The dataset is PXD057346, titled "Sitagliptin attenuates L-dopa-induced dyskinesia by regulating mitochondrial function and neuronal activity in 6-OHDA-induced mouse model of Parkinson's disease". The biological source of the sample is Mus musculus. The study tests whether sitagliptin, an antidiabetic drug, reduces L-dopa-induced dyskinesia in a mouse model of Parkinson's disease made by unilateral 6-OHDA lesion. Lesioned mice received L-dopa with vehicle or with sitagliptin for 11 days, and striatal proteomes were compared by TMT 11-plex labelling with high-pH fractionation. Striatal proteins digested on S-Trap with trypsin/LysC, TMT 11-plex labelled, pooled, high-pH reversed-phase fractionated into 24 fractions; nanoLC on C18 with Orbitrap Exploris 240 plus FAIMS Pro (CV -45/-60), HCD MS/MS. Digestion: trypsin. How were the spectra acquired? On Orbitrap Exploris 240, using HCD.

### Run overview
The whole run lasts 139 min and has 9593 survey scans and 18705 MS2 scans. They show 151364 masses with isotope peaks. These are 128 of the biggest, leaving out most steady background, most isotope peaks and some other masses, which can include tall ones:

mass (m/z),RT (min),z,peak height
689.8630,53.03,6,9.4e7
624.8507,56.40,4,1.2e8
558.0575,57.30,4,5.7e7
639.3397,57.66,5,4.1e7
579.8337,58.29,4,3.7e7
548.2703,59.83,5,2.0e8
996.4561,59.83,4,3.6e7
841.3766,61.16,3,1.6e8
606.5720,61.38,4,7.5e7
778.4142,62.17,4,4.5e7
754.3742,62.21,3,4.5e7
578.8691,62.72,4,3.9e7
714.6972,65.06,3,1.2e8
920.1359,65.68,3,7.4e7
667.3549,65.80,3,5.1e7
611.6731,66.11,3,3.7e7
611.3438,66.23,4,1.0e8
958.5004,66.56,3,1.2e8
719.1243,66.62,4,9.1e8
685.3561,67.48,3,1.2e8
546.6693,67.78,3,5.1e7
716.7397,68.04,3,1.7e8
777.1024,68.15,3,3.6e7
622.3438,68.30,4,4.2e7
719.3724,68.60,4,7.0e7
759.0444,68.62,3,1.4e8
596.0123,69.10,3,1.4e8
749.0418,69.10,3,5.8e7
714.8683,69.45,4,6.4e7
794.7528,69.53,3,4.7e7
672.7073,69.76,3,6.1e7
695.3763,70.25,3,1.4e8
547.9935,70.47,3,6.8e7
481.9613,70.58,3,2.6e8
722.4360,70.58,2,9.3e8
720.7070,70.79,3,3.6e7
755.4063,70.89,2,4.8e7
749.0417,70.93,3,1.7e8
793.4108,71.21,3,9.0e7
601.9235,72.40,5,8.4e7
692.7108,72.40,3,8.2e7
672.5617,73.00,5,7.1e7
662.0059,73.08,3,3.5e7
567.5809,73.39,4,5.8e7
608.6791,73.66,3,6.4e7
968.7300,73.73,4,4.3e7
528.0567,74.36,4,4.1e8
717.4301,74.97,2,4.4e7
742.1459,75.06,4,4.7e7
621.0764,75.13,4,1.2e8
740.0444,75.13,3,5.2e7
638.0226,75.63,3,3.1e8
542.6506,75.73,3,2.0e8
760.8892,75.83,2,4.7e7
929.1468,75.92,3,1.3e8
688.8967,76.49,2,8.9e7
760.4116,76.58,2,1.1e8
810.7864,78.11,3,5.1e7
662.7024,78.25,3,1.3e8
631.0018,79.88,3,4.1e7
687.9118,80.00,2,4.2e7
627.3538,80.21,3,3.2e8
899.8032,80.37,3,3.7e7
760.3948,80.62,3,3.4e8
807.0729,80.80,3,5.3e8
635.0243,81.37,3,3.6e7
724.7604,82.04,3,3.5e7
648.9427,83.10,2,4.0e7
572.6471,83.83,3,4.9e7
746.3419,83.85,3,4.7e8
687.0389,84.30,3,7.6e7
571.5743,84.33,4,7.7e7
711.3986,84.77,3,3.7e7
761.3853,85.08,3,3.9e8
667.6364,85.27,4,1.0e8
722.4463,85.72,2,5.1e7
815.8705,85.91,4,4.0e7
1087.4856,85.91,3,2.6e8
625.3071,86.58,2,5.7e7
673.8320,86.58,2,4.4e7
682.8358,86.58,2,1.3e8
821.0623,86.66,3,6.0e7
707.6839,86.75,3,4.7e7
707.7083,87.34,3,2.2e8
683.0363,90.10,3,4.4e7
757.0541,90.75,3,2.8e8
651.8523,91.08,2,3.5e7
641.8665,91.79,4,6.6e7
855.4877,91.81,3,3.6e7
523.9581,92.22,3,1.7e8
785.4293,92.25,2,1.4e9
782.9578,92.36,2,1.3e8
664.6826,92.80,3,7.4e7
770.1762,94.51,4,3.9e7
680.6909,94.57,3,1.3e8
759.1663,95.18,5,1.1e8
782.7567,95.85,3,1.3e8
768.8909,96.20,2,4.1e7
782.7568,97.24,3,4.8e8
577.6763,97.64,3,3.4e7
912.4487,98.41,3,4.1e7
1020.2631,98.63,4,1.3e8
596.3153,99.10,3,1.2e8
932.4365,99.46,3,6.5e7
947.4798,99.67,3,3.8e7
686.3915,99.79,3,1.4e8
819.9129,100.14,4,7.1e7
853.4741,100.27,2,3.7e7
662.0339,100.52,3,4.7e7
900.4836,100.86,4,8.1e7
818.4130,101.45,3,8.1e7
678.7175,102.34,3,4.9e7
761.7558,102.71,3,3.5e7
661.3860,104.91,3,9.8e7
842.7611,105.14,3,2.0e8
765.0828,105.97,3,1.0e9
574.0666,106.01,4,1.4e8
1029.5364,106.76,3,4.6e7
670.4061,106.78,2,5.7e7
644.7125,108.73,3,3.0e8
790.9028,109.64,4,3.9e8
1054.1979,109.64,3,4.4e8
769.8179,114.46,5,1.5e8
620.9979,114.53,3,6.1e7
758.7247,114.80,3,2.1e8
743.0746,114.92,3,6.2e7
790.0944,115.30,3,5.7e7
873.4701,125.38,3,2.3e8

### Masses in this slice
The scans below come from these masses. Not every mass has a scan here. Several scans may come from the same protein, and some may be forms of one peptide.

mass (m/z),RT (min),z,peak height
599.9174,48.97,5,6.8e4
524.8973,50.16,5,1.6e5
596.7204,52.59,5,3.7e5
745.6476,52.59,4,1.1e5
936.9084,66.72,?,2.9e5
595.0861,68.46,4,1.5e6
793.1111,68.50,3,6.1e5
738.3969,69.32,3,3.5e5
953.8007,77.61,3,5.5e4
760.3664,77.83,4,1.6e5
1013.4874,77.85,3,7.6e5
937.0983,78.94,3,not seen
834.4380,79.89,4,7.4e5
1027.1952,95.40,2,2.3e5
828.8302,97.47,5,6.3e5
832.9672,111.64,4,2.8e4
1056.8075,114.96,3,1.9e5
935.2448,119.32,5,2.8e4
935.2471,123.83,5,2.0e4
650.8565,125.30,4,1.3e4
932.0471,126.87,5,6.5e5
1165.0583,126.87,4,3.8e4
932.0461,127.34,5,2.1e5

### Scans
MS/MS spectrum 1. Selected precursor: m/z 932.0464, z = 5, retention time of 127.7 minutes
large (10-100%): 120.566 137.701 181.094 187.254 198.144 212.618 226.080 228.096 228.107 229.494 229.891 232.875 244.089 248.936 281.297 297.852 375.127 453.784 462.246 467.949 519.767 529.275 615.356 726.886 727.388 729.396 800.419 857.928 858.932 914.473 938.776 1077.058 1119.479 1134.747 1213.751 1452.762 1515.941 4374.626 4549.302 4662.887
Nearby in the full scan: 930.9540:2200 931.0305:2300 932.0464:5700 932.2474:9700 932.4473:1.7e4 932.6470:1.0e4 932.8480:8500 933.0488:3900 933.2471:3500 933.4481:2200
Peptide matches:
#1 [TMT6plex]-SLGQNPTEAELQDMINEVDADGNGTIDFPEFLTMMARK[TMT6plex] [0.60]
From: Calmodulin-1 (Calm1, P0DP26), if the peptide is right
Labelled peaks: {"1452.762": "y10", "726.886": "y10++", "800.419": "y11++", "857.928": "y12++", "914.473": "y13++", "615.356": "b4", "729.396": "b5", "244.089": "int ADG", "375.127": "int QDM", "727.388": "y10++ isotope"}

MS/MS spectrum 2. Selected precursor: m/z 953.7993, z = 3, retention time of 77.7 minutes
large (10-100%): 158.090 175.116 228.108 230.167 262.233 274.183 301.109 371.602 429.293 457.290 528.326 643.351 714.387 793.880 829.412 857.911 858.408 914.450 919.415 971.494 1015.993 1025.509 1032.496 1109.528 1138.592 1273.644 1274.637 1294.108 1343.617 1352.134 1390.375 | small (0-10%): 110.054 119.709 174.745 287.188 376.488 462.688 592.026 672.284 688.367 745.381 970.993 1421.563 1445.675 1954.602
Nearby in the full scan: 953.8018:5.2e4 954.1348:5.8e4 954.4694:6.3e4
Peptide matches:
#1 [TMT6plex]-GGIADADGRLMQGDQILMVNGEDVR [0.99]
From: Multiple PDZ domain protein (Mpdz, Q8VBX6)
Labelled peaks: {"175.116": "y1", "274.183": "y2", "919.415": "y8", "1032.496": "y9", "1273.644": "y11", "1445.675": "y13", "1015.993": "y18++", "858.408": "y24+++", "287.188": "b1", "457.290": "b3", "528.326": "b4", "643.351": "b5", "714.387": "b6", "829.412": "b7", "793.880": "b14++", "857.911": "b15++", "914.450": "b16++", "970.993": "b17++", "158.090": "y1-NH3", "672.284": "y6-NH3", "1025.509": "b9-NH3", "1138.592": "b10-NH3", "429.293": "a3", "301.109": "int QGD", "230.167": "tag ion", "1274.637": "y11 isotope"}

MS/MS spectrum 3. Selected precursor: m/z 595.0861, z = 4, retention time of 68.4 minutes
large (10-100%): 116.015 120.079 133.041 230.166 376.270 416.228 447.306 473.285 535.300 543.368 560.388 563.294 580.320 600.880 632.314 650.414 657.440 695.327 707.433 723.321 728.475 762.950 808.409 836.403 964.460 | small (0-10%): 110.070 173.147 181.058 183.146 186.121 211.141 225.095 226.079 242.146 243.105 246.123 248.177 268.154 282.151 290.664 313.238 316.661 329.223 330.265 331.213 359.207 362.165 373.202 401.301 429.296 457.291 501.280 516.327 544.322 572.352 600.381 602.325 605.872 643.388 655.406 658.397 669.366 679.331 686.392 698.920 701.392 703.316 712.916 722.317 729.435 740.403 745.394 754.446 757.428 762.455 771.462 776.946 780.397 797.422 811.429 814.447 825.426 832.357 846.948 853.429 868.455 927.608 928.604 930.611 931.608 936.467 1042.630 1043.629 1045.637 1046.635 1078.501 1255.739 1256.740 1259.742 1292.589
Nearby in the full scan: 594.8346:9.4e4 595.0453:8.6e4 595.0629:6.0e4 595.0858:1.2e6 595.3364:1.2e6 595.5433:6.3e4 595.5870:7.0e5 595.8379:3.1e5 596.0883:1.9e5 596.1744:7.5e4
Peptide matches:
#1 [TMT6plex]-EGFC[Carbamidomethyl]LQNVDK[TMT6plex]APLAK[TMT6plex] [0.99]
From: Ribosomal protein S6 kinase alpha-5 (Rps6ka5, Q8C050)
Labelled peaks: {"376.270": "y1", "447.306": "y2", "560.388": "y3", "657.440": "y4", "329.223": "y4++", "728.475": "y5", "543.368": "y6++", "600.880": "y7++", "650.414": "y8++", "707.433": "y9++", "771.462": "y10++", "359.207": "b1", "416.228": "b2", "563.294": "b3", "723.321": "b4", "836.403": "b5", "964.460": "b6", "1078.501": "b7", "1292.589": "b9", "825.426": "b10++", "429.296": "y2-H2O", "698.920": "y9-NH3++", "762.455": "y10-H2O++", "762.950": "y10-NH3++", "331.213": "a1", "535.300": "a3", "695.327": "a4", "808.409": "a5", "936.467": "a6", "183.146": "int PL-CO", "211.141": "int PL", "242.146": "int LQ", "243.105": "int QN", "473.285": "int DK[TMT6plex]", "544.322": "int DK[TMT6plex]A", "572.352": "int VDK[TMT6plex]", "643.388": "int VDK[TMT6plex]A", "686.392": "int NVDK[TMT6plex]", "120.079": "imm(F)", "133.041": "imm(C(cam))", "230.166": "tag ion"}

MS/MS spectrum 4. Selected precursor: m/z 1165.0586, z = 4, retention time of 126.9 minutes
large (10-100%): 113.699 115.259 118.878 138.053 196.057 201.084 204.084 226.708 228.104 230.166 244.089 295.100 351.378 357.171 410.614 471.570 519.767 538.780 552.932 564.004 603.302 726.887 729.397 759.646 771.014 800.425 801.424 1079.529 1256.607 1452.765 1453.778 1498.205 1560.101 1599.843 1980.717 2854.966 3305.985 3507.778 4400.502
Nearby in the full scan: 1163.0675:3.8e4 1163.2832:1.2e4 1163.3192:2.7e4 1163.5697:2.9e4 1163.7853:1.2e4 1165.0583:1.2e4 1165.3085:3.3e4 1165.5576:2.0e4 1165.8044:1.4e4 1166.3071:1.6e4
Peptide matches:
#1 [TMT6plex]-SLGQNPTEAELQDMINEVDADGN[Deamidated]GTIDFPEFLTMMARK[TMT6plex] [0.40]
#2 [TMT6plex]-SLGQNPTEAELQDMINEVDADGNGTIDFPEFLTMMARK[TMT6plex] with an M+1 precursor [0.15]
Either deamidation, or the instrument picked a heavier isotope.
From: Calmodulin-1 (Calm1, P0DP26), if the peptide is right
Labelled peaks under the best match: {"1452.765": "y10", "726.887": "y10++", "1599.843": "y11", "800.425": "y11++", "1079.529": "y17++", "729.397": "b5", "1256.607": "b10", "230.166": "tag ion", "1453.778": "y10 isotope"}

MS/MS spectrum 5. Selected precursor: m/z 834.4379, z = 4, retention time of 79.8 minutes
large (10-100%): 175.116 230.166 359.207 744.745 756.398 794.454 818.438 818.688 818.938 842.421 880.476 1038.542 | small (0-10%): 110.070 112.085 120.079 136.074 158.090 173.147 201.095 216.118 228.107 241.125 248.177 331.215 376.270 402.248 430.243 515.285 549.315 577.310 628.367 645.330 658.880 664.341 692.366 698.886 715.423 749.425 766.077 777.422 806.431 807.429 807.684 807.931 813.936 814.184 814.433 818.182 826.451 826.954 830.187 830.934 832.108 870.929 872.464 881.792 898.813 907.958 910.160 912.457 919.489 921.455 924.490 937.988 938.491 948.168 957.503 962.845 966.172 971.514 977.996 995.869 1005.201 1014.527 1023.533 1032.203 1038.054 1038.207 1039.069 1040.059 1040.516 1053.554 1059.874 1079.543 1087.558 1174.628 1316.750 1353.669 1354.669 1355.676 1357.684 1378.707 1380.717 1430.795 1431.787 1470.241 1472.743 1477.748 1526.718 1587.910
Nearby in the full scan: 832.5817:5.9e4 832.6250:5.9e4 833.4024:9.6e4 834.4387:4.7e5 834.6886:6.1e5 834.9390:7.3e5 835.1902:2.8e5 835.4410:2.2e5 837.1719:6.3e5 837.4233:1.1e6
Peptide matches:
#1 [TMT6plex]-EAFSLFDK[TMT6plex]DGDGTITTK[TMT6plex]ELGTVM[Oxidation]R [0.99]
From: Calmodulin-1 (Calm1, P0DP26)
Labelled peaks: {"175.116": "y1", "692.366": "y6", "826.451": "y13++", "766.077": "y17+++", "359.207": "b1", "430.243": "b2", "577.310": "b3", "664.341": "b4", "777.422": "b5", "924.490": "b6", "698.886": "b8++", "756.398": "b9++", "842.421": "b11++", "870.929": "b12++", "921.455": "b13++", "977.996": "b14++", "881.792": "b18+++", "919.489": "b19+++", "938.491": "b20+++", "1005.201": "b22+++", "158.090": "y1-NH3", "515.285": "y5-CH4SO", "628.367": "y6-CH4SO", "1316.750": "y10-CH4SO", "1587.910": "y13-CH4SO", "794.454": "y13-CH4SO++", "912.457": "b13-H2O++", "331.215": "a1", "402.248": "a2", "549.315": "a3", "749.425": "a5", "818.438": "precursor-CH4SO++++", "830.187": "precursor-NH3++++", "645.330": "int DK[TMT6plex]DG", "112.085": "imm(R-NH3)", "120.079": "imm(F)", "230.166": "tag ion", "818.688": "precursor-CH4SO++++ isotope", "818.938": "precursor-CH4SO++++ 2nd isotope", "826.954": "y13++ isotope"}

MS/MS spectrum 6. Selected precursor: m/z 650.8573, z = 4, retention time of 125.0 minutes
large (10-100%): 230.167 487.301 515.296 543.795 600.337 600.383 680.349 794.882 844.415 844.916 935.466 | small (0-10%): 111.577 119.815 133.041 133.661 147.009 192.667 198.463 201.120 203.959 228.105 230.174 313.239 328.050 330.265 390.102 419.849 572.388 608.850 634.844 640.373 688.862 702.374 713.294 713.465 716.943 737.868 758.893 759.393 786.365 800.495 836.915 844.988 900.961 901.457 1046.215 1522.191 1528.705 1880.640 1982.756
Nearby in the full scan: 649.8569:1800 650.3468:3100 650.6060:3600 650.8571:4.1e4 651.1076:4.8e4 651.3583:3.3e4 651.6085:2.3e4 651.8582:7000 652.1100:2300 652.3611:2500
Peptide matches: no confident match

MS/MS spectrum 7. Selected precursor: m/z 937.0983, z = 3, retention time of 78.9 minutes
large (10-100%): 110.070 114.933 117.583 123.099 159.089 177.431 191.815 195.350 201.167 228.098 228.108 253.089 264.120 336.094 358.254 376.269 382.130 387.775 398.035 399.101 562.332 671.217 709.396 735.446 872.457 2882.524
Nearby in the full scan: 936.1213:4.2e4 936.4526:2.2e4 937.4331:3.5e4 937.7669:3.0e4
Peptide matches:
#1 DHEDSSLQWSNPAQQTLYFGEK[TMT6plex] [0.90]
From: Cell adhesion molecule 3 (Cadm3, Q99N28)
Labelled peaks: {"376.269": "y1", "562.332": "y3", "709.396": "y4", "872.457": "y5", "253.089": "b2", "382.130": "b3", "671.217": "b6", "110.070": "imm(H)", "159.089": "imm(W)"}

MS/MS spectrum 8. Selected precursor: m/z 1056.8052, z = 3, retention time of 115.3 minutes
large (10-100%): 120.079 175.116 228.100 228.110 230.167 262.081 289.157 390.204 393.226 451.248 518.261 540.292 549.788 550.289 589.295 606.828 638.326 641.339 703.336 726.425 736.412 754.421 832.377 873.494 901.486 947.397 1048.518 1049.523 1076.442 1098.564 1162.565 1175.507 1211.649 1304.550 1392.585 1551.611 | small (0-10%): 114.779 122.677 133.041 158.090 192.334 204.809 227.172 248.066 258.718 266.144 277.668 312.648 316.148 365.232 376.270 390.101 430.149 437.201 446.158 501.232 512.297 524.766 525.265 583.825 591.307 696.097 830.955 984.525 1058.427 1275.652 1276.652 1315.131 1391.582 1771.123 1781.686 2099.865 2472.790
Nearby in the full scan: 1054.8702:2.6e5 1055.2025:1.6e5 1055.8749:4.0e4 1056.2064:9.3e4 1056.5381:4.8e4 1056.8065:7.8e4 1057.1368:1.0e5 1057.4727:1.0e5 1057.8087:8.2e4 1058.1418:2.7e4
Peptide matches:
#1 [TMT6plex]-YFTLFM[Oxidation]NLLNDC[Carbamidomethyl]SEVEDENAQTGGR [0.99]
From: Neurofibromin (Nf1, Q04690)
Labelled peaks: {"175.116": "y1", "289.157": "y3", "390.204": "y4", "518.261": "y5", "589.295": "y6", "703.336": "y7", "832.377": "y8", "947.397": "y9", "1076.442": "y10", "1175.507": "y11", "1304.550": "y12", "1391.582": "y13", "1551.611": "y14", "393.226": "b1", "540.292": "b2", "641.339": "b3", "754.421": "b4", "901.486": "b5", "1048.518": "b6", "1162.565": "b7", "1275.652": "b8", "158.090": "y1-NH3", "501.232": "y5-NH3", "1058.427": "y10-H2O", "736.412": "b4-H2O", "984.525": "b6-CH4SO", "1098.564": "b7-CH4SO", "1211.649": "b8-CH4SO", "365.232": "a1", "512.297": "a2", "726.425": "a4", "873.494": "a5", "227.172": "int LL", "248.066": "int C[Carbamidomethyl]S", "262.081": "int M[Oxidation]N", "390.101": "int NDC[Carbamidomethyl]", "430.149": "int DENA", "120.079": "imm(F)", "133.041": "imm(C(cam))", "230.167": "tag ion", "1276.652": "b8 isotope", "1392.585": "y13 isotope"}

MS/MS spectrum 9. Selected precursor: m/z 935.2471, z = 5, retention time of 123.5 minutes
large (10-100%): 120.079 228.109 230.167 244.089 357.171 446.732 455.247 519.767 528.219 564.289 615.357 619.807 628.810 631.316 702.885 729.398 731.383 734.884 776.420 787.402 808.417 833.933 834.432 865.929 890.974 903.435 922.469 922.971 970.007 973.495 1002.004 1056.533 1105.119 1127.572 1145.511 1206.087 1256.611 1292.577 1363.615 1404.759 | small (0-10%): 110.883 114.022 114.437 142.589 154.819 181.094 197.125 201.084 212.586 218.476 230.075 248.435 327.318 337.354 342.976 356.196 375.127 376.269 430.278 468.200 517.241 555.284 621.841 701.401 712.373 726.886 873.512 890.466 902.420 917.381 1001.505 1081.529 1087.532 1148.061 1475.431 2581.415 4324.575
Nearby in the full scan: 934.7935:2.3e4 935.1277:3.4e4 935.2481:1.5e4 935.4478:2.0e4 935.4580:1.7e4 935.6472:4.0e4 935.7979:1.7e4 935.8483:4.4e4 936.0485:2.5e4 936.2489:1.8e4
Peptide matches:
#1 [TMT6plex]-SLGQNPTEAELQDMINEVDADGNGTIDFPEFLTM[Oxidation]MARK[TMT6plex] [0.45]
#2 [TMT6plex]-SLGQNPTEAELQDMINEVDADGNGTIDFPEFLTMM[Oxidation]ARK[TMT6plex] [0.45]
Too few site-determining ions to place the modification firmly.
From: Calmodulin-1 (Calm1, P0DP26)
Labelled peaks under the best match: {"376.269": "y1", "621.841": "y8++", "734.884": "y10++", "808.417": "y11++", "865.929": "y12++", "922.469": "y13++", "1001.505": "y15++", "430.278": "b2", "615.357": "b4", "729.398": "b5", "1056.533": "b8", "1127.572": "b9", "1256.611": "b10", "1404.759": "y10-CH4SO", "702.885": "y10-CH4SO++", "776.420": "y11-CH4SO++", "833.933": "y12-CH4SO++", "890.466": "y13-CH4SO++", "712.373": "b5-NH3", "701.401": "a5", "244.089": "int ADG", "357.171": "int LQD", "375.127": "int QDM", "528.219": "int PTEAE", "120.079": "imm(F)", "230.167": "tag ion", "834.432": "y12-CH4SO++ isotope", "890.974": "y13-CH4SO++ isotope", "922.971": "y13++ isotope", "1002.004": "y15++ isotope"}

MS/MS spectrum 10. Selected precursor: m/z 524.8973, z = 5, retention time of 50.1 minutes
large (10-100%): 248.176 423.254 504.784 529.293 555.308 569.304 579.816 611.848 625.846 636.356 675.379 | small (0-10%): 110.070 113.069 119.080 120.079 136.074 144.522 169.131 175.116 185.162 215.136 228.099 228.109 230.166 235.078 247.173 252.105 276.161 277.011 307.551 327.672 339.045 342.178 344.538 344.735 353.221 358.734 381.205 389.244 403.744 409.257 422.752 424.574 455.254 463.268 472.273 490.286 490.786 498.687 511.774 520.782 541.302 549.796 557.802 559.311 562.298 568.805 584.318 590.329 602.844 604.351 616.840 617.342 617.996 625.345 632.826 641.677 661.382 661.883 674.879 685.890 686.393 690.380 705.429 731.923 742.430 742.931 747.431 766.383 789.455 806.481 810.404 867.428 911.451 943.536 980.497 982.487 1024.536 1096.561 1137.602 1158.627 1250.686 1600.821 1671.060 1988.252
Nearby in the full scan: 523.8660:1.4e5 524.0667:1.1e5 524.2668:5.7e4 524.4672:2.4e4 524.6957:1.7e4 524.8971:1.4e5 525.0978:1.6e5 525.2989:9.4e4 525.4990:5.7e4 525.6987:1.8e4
Peptide matches: unidentified

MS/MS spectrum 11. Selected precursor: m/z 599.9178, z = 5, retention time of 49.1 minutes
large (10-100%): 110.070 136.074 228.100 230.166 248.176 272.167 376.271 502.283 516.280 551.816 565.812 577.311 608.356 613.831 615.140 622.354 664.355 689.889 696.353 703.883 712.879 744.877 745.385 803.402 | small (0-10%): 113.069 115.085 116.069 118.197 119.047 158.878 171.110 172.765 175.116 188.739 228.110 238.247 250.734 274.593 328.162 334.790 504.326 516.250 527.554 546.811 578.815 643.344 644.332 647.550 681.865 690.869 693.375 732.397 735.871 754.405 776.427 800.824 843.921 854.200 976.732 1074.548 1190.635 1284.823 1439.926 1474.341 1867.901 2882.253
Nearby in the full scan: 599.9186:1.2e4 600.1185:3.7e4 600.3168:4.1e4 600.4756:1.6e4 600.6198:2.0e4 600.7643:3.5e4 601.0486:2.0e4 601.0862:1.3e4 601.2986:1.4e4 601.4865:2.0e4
Peptide matches:
#1 [TMT6plex]-STSQRIEVLYTPTAM[Oxidation]IRPEPAHPR [0.90]
From: Cell adhesion molecule 3 (Cadm3, Q99N28)
Labelled peaks: {"175.116": "y1", "272.167": "y2", "577.311": "y5", "803.402": "y7", "696.353": "y12++", "744.877": "y13++", "516.280": "b7++", "565.812": "b8++", "622.354": "b9++", "703.883": "b10++", "754.405": "b11++", "664.355": "y12-CH4SO++", "712.879": "y13-CH4SO++", "735.871": "y13-H2O++", "110.070": "imm(H)", "136.074": "imm(Y)", "230.166": "tag ion", "745.385": "y13++ isotope"}

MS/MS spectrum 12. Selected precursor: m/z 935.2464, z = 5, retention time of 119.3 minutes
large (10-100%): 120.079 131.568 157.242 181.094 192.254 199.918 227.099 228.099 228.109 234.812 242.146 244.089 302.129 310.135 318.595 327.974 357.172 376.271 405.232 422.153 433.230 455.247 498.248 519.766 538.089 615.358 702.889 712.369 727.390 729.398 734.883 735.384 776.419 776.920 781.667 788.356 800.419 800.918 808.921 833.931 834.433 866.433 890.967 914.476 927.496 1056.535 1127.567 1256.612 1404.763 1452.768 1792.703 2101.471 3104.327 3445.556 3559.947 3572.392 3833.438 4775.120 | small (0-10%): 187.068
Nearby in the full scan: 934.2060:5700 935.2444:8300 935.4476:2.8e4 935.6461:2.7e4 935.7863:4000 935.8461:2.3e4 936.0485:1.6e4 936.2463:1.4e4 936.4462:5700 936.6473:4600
Peptide matches:
#1 [TMT6plex]-SLGQNPTEAELQDM[Oxidation]INEVDADGNGTIDFPEFLTMMARK[TMT6plex] [0.85]
From: Calmodulin-1 (Calm1, P0DP26)
Labelled peaks: {"376.271": "y1", "1452.768": "y10", "800.419": "y11++", "914.476": "y13++", "615.358": "b4", "729.398": "b5", "927.496": "b7", "1056.535": "b8", "1127.567": "b9", "1256.612": "b10", "712.369": "b5-NH3", "244.089": "int ADG", "302.129": "int TEA", "357.172": "int LQD", "120.079": "imm(F)", "800.918": "y11++ isotope"}

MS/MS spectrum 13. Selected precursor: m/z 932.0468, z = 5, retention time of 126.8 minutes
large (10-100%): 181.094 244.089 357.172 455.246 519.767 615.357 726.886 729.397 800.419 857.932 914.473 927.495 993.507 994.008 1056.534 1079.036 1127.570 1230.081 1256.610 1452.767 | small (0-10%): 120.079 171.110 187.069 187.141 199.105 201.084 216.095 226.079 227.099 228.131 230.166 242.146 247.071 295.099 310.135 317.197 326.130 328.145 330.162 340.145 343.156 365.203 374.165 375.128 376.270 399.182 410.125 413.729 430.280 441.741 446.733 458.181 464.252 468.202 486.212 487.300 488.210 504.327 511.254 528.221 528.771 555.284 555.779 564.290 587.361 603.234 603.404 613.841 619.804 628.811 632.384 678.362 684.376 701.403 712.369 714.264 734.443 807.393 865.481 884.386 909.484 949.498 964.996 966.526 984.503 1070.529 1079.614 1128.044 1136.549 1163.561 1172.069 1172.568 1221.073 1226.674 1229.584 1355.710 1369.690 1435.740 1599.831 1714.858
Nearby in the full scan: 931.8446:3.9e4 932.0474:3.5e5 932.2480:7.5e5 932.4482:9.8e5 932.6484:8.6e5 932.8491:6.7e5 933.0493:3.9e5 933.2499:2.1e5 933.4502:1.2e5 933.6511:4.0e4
Against scan 12, the neutral mass is about 16.00 Da lighter. Recurring here: that scan's b7, b8, b9, b10, y1, y10, y11++ and y13++.
Peptide matches:
#1 [TMT6plex]-SLGQNPTEAELQDMINEVDADGNGTIDFPEFLTMMARK[TMT6plex] [0.99]
From: Calmodulin-1 (Calm1, P0DP26)
Labelled peaks: {"376.270": "y1", "603.404": "y3", "734.443": "y4", "865.481": "y5", "966.526": "y6", "1079.614": "y7", "1226.674": "y8", "613.841": "y8++", "1355.710": "y9", "678.362": "y9++", "1452.767": "y10", "726.886": "y10++", "1599.831": "y11", "800.419": "y11++", "1714.858": "y12", "857.932": "y12++", "914.473": "y13++", "964.996": "y14++", "993.507": "y15++", "1079.036": "y17++", "1136.549": "y18++", "1172.069": "y19++", "1229.584": "y20++", "317.197": "b1", "430.280": "b2", "487.300": "b3", "615.357": "b4", "729.397": "b5", "927.495": "b7", "1056.534": "b8", "1127.570": "b9", "1256.610": "b10", "1369.690": "b11", "949.498": "y6-NH3", "1435.740": "y10-NH3", "984.503": "y15-H2O++", "1070.529": "y17-NH3++", "1128.044": "y18-NH3++", "1163.561": "y19-NH3++", "1221.073": "y20-NH3++", "712.369": "b5-NH3", "909.484": "b7-H2O", "587.361": "a4", "701.403": "a5", "171.110": "int LG", "181.094": "int PT-H2O", "187.069": "int DA", "199.105": "int PT", "201.084": "int EA", "216.095": "int QD-CO", "227.099": "int PE", "228.131": "int IN", "242.146": "int LQ", "244.089": "int QD", "247.071": "int DM", "310.135": "int PTE-H2O", "328.145": "int PTE", "330.162": "int TID", "343.156": "int NEV", "357.172": "int LQD", "374.165": "int FPE", "375.128": "int QDM", "399.182": "int PTEA", "458.181": "int NEVD", "486.212": "int ELQD", "488.210": "int LQDM", "528.221": "int PTEAE", "120.079": "imm(F)", "230.166": "tag ion", "994.008": "y15++ isotope", "1172.568": "y19++ isotope", "1230.081": "y20++ isotope"}

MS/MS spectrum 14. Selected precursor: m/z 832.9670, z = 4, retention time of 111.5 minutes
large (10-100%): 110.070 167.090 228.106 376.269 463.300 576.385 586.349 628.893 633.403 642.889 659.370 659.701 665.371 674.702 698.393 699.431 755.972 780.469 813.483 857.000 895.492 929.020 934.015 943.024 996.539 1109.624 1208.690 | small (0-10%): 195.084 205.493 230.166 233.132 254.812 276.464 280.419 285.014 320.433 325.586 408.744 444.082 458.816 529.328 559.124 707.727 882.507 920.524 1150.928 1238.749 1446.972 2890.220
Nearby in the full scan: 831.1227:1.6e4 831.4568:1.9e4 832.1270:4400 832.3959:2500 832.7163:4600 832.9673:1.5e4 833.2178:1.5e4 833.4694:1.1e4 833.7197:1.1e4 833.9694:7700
Peptide matches:
#1 [TMT6plex]-DIK[TMT6plex]LENILLDSN[Deamidated]GHVVLTDFGLSK[TMT6plex] [0.95]
From: Ribosomal protein S6 kinase alpha-5 (Rps6ka5, Q8C050)
Labelled peaks: {"376.269": "y1", "463.300": "y2", "576.385": "y3", "633.403": "y4", "780.469": "y5", "895.492": "y6", "996.539": "y7", "1109.624": "y8", "1208.690": "y9", "529.328": "b5++", "586.349": "b6++", "642.889": "b7++", "699.431": "b8++", "755.972": "b9++", "813.483": "b10++", "857.000": "b11++", "943.024": "b13++", "674.702": "b14+++", "707.727": "b15+++", "934.015": "b13-H2O++", "167.090": "int GH-CO", "195.084": "int GH", "110.070": "imm(H)", "230.166": "tag ion"}

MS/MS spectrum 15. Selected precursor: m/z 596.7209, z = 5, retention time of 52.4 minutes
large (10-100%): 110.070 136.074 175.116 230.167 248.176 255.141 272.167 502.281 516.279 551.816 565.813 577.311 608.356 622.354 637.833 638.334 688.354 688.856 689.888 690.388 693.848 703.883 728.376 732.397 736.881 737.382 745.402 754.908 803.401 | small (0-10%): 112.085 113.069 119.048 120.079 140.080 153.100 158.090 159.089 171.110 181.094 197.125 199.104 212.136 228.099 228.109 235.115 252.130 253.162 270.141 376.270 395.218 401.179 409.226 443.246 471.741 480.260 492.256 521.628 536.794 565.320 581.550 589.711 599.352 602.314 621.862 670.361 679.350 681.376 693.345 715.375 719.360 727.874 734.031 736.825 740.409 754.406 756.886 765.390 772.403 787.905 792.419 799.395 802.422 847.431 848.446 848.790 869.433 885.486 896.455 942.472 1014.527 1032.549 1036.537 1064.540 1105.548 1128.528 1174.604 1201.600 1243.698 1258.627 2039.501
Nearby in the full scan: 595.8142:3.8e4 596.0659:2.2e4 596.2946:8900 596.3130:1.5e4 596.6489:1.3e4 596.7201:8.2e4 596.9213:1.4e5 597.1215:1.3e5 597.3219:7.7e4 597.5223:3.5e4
Against scan 11, the neutral mass is about 15.98 Da lighter. The peaks in common include that scan's b8++, b9++, b10++, b11++, y1, y2, y5 and y7. Shifted by that mass, divided by the ion's charge: scan 11's y12++ to 688.354, y13++ to 736.881.
Peptide matches:
#1 [TMT6plex]-STSQRIEVLYTPTAMIRPEPAHPR [0.99]
From: Cell adhesion molecule 3 (Cadm3, Q99N28)
Labelled peaks: {"175.116": "y1", "272.167": "y2", "409.226": "y3", "480.260": "y4", "577.311": "y5", "803.401": "y7", "536.794": "y9++", "602.314": "y10++", "637.833": "y11++", "688.354": "y12++", "736.881": "y13++", "395.218": "b5++", "516.279": "b7++", "565.813": "b8++", "1243.698": "b9", "622.354": "b9++", "703.883": "b10++", "754.406": "b11++", "158.090": "y1-NH3", "255.141": "y2-NH3", "942.472": "y8-NH3", "471.741": "y8-NH3++", "679.350": "y12-H2O++", "727.874": "y13-H2O++", "772.403": "b5-NH3", "885.486": "b6-NH3", "443.246": "b6-NH3++", "1014.527": "b7-NH3", "745.402": "b11-H2O++", "171.110": "int TP-CO", "181.094": "int TP-H2O", "199.104": "int TP", "235.115": "int HP", "252.130": "int PTA-H2O", "270.141": "int PTA", "401.179": "int PTAM", "670.361": "int PTAMIR", "110.070": "imm(H)", "112.085": "imm(R-NH3)", "136.074": "imm(Y)", "230.167": "tag ion", "638.334": "y11++ isotope", "688.856": "y12++ isotope", "728.376": "y13-H2O++ isotope", "737.382": "y13++ isotope", "754.908": "b11++ isotope"}

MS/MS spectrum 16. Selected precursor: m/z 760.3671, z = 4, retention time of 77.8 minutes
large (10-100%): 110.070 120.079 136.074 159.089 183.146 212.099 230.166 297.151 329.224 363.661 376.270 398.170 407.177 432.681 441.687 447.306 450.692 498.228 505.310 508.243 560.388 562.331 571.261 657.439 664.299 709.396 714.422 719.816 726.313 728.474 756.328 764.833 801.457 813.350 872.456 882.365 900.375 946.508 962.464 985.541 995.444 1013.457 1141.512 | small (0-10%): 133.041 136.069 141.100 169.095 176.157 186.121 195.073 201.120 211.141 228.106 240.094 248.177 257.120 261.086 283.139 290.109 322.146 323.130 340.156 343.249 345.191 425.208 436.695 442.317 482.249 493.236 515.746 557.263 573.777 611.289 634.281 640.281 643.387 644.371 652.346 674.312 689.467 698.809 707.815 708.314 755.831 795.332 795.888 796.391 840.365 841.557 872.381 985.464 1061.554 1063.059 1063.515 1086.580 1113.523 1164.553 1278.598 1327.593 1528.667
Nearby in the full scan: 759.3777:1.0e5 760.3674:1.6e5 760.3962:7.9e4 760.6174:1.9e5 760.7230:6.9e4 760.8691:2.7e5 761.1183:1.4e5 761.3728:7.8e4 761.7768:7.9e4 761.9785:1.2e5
Relative to scan 7, the neutral mass is about 229.17 Da heavier. Recurring here: that scan's y1, y3, y4 and y5. Moved by the same mass: scan 7's b2 to 482.249, b3 to 611.289, b6 to 900.375.
Peptide matches:
#1 [TMT6plex]-DHEDSSLQWSNPAQQTLYFGEK[TMT6plex] [0.99]
From: Cell adhesion molecule 3 (Cadm3, Q99N28)
Labelled peaks: {"376.270": "y1", "505.310": "y2", "562.331": "y3", "709.396": "y4", "872.456": "y5", "985.541": "y6", "1086.580": "y7", "345.191": "b1", "482.249": "b2", "611.289": "b3", "726.313": "b4", "363.661": "b4++", "813.350": "b5", "407.177": "b5++", "900.375": "b6", "450.692": "b6++", "1013.457": "b7", "1141.512": "b8", "571.261": "b8++", "1327.593": "b9", "664.299": "b9++", "707.815": "b10++", "1528.667": "b11", "764.833": "b11++", "795.332": "b5-H2O", "398.170": "b5-H2O++", "882.365": "b6-H2O", "441.687": "b6-H2O++", "995.444": "b7-H2O", "498.228": "b7-H2O++", "698.809": "b10-H2O++", "755.831": "b11-H2O++", "756.328": "b11-NH3++", "840.365": "b13-NH3++", "872.381": "a6", "985.464": "a7", "1113.523": "a8", "141.100": "int PA-CO", "169.095": "int PA", "201.120": "int SL", "212.099": "int NP", "257.120": "int QQ", "297.151": "int PAQ", "425.208": "int PAQQ", "110.070": "imm(H)", "120.079": "imm(F)", "136.074": "imm(Y)", "159.089": "imm(W)", "230.166": "tag ion", "708.314": "b10++ isotope"}

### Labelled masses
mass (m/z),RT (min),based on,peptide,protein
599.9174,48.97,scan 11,[TMT6plex]-STSQRIEVLYTPTAM[Oxidation]IRPEPAHPR,Cadm3
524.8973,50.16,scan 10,not assigned,-
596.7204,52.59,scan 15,[TMT6plex]-STSQRIEVLYTPTAMIRPEPAHPR,Cadm3
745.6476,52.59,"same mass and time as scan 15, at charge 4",[TMT6plex]-STSQRIEVLYTPTAMIRPEPAHPR,Cadm3
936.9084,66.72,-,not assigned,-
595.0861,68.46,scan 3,[TMT6plex]-EGFC[Carbamidomethyl]LQNVDK[TMT6plex]APLAK[TMT6plex],Rps6ka5
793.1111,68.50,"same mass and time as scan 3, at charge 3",[TMT6plex]-EGFC[Carbamidomethyl]LQNVDK[TMT6plex]APLAK[TMT6plex],Rps6ka5
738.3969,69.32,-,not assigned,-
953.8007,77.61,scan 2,[TMT6plex]-GGIADADGRLMQGDQILMVNGEDVR,Mpdz
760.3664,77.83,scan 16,[TMT6plex]-DHEDSSLQWSNPAQQTLYFGEK[TMT6plex],Cadm3
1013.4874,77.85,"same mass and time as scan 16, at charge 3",[TMT6plex]-DHEDSSLQWSNPAQQTLYFGEK[TMT6plex],Cadm3
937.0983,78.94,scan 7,DHEDSSLQWSNPAQQTLYFGEK[TMT6plex],Cadm3
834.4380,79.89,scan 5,[TMT6plex]-EAFSLFDK[TMT6plex]DGDGTITTK[TMT6plex]ELGTVM[Oxidation]R,Calm1
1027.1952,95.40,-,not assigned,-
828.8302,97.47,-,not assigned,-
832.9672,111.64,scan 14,[TMT6plex]-DIK[TMT6plex]LENILLDSN[Deamidated]GHVVLTDFGLSK[TMT6plex],Rps6ka5
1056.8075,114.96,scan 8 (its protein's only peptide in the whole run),[TMT6plex]-YFTLFM[Oxidation]NLLNDC[Carbamidomethyl]SEVEDENAQTGGR,Nf1 (rests on one peptide)
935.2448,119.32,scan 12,[TMT6plex]-SLGQNPTEAELQDM[Oxidation]INEVDADGNGTIDFPEFLTMMARK[TMT6plex],Calm1
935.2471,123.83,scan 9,[TMT6plex]-SLGQNPTEAELQDMINEVDADGNGTIDFPEFLTM[Oxidation]MARK[TMT6plex] (site uncertain),Calm1
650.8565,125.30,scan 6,not assigned,-
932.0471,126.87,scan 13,[TMT6plex]-SLGQNPTEAELQDMINEVDADGNGTIDFPEFLTMMARK[TMT6plex],Calm1
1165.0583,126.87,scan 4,[TMT6plex]-SLGQNPTEAELQDMINEVDADGN[Deamidated]GTIDFPEFLTMMARK[TMT6plex] (only a guess),"Calm1, if the peptide is right"
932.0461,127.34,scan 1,[TMT6plex]-SLGQNPTEAELQDMINEVDADGNGTIDFPEFLTMMARK[TMT6plex] (uncertain),"Calm1, if the peptide is right"

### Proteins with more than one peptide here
- Scans 3 and 14: 2 peptides of Ribosomal protein S6 kinase alpha-5 (Rps6ka5, Q8C050). These scans cover residues 176-199 and 792-806 of its 863 residues.
- Scans 5, 9, 12 and 13: 2 peptides of Calmodulin-1 (Calm1, P0DP26). These scans cover residues 15-76 of its 149 residues. Scans 1 and 4 may belong here too.
- Scans 7, 11, 15 and 16: 2 peptides of Cell adhesion molecule 3 (Cadm3, Q99N28). These scans cover residues 52-73 and 220-243 of its 396 residues.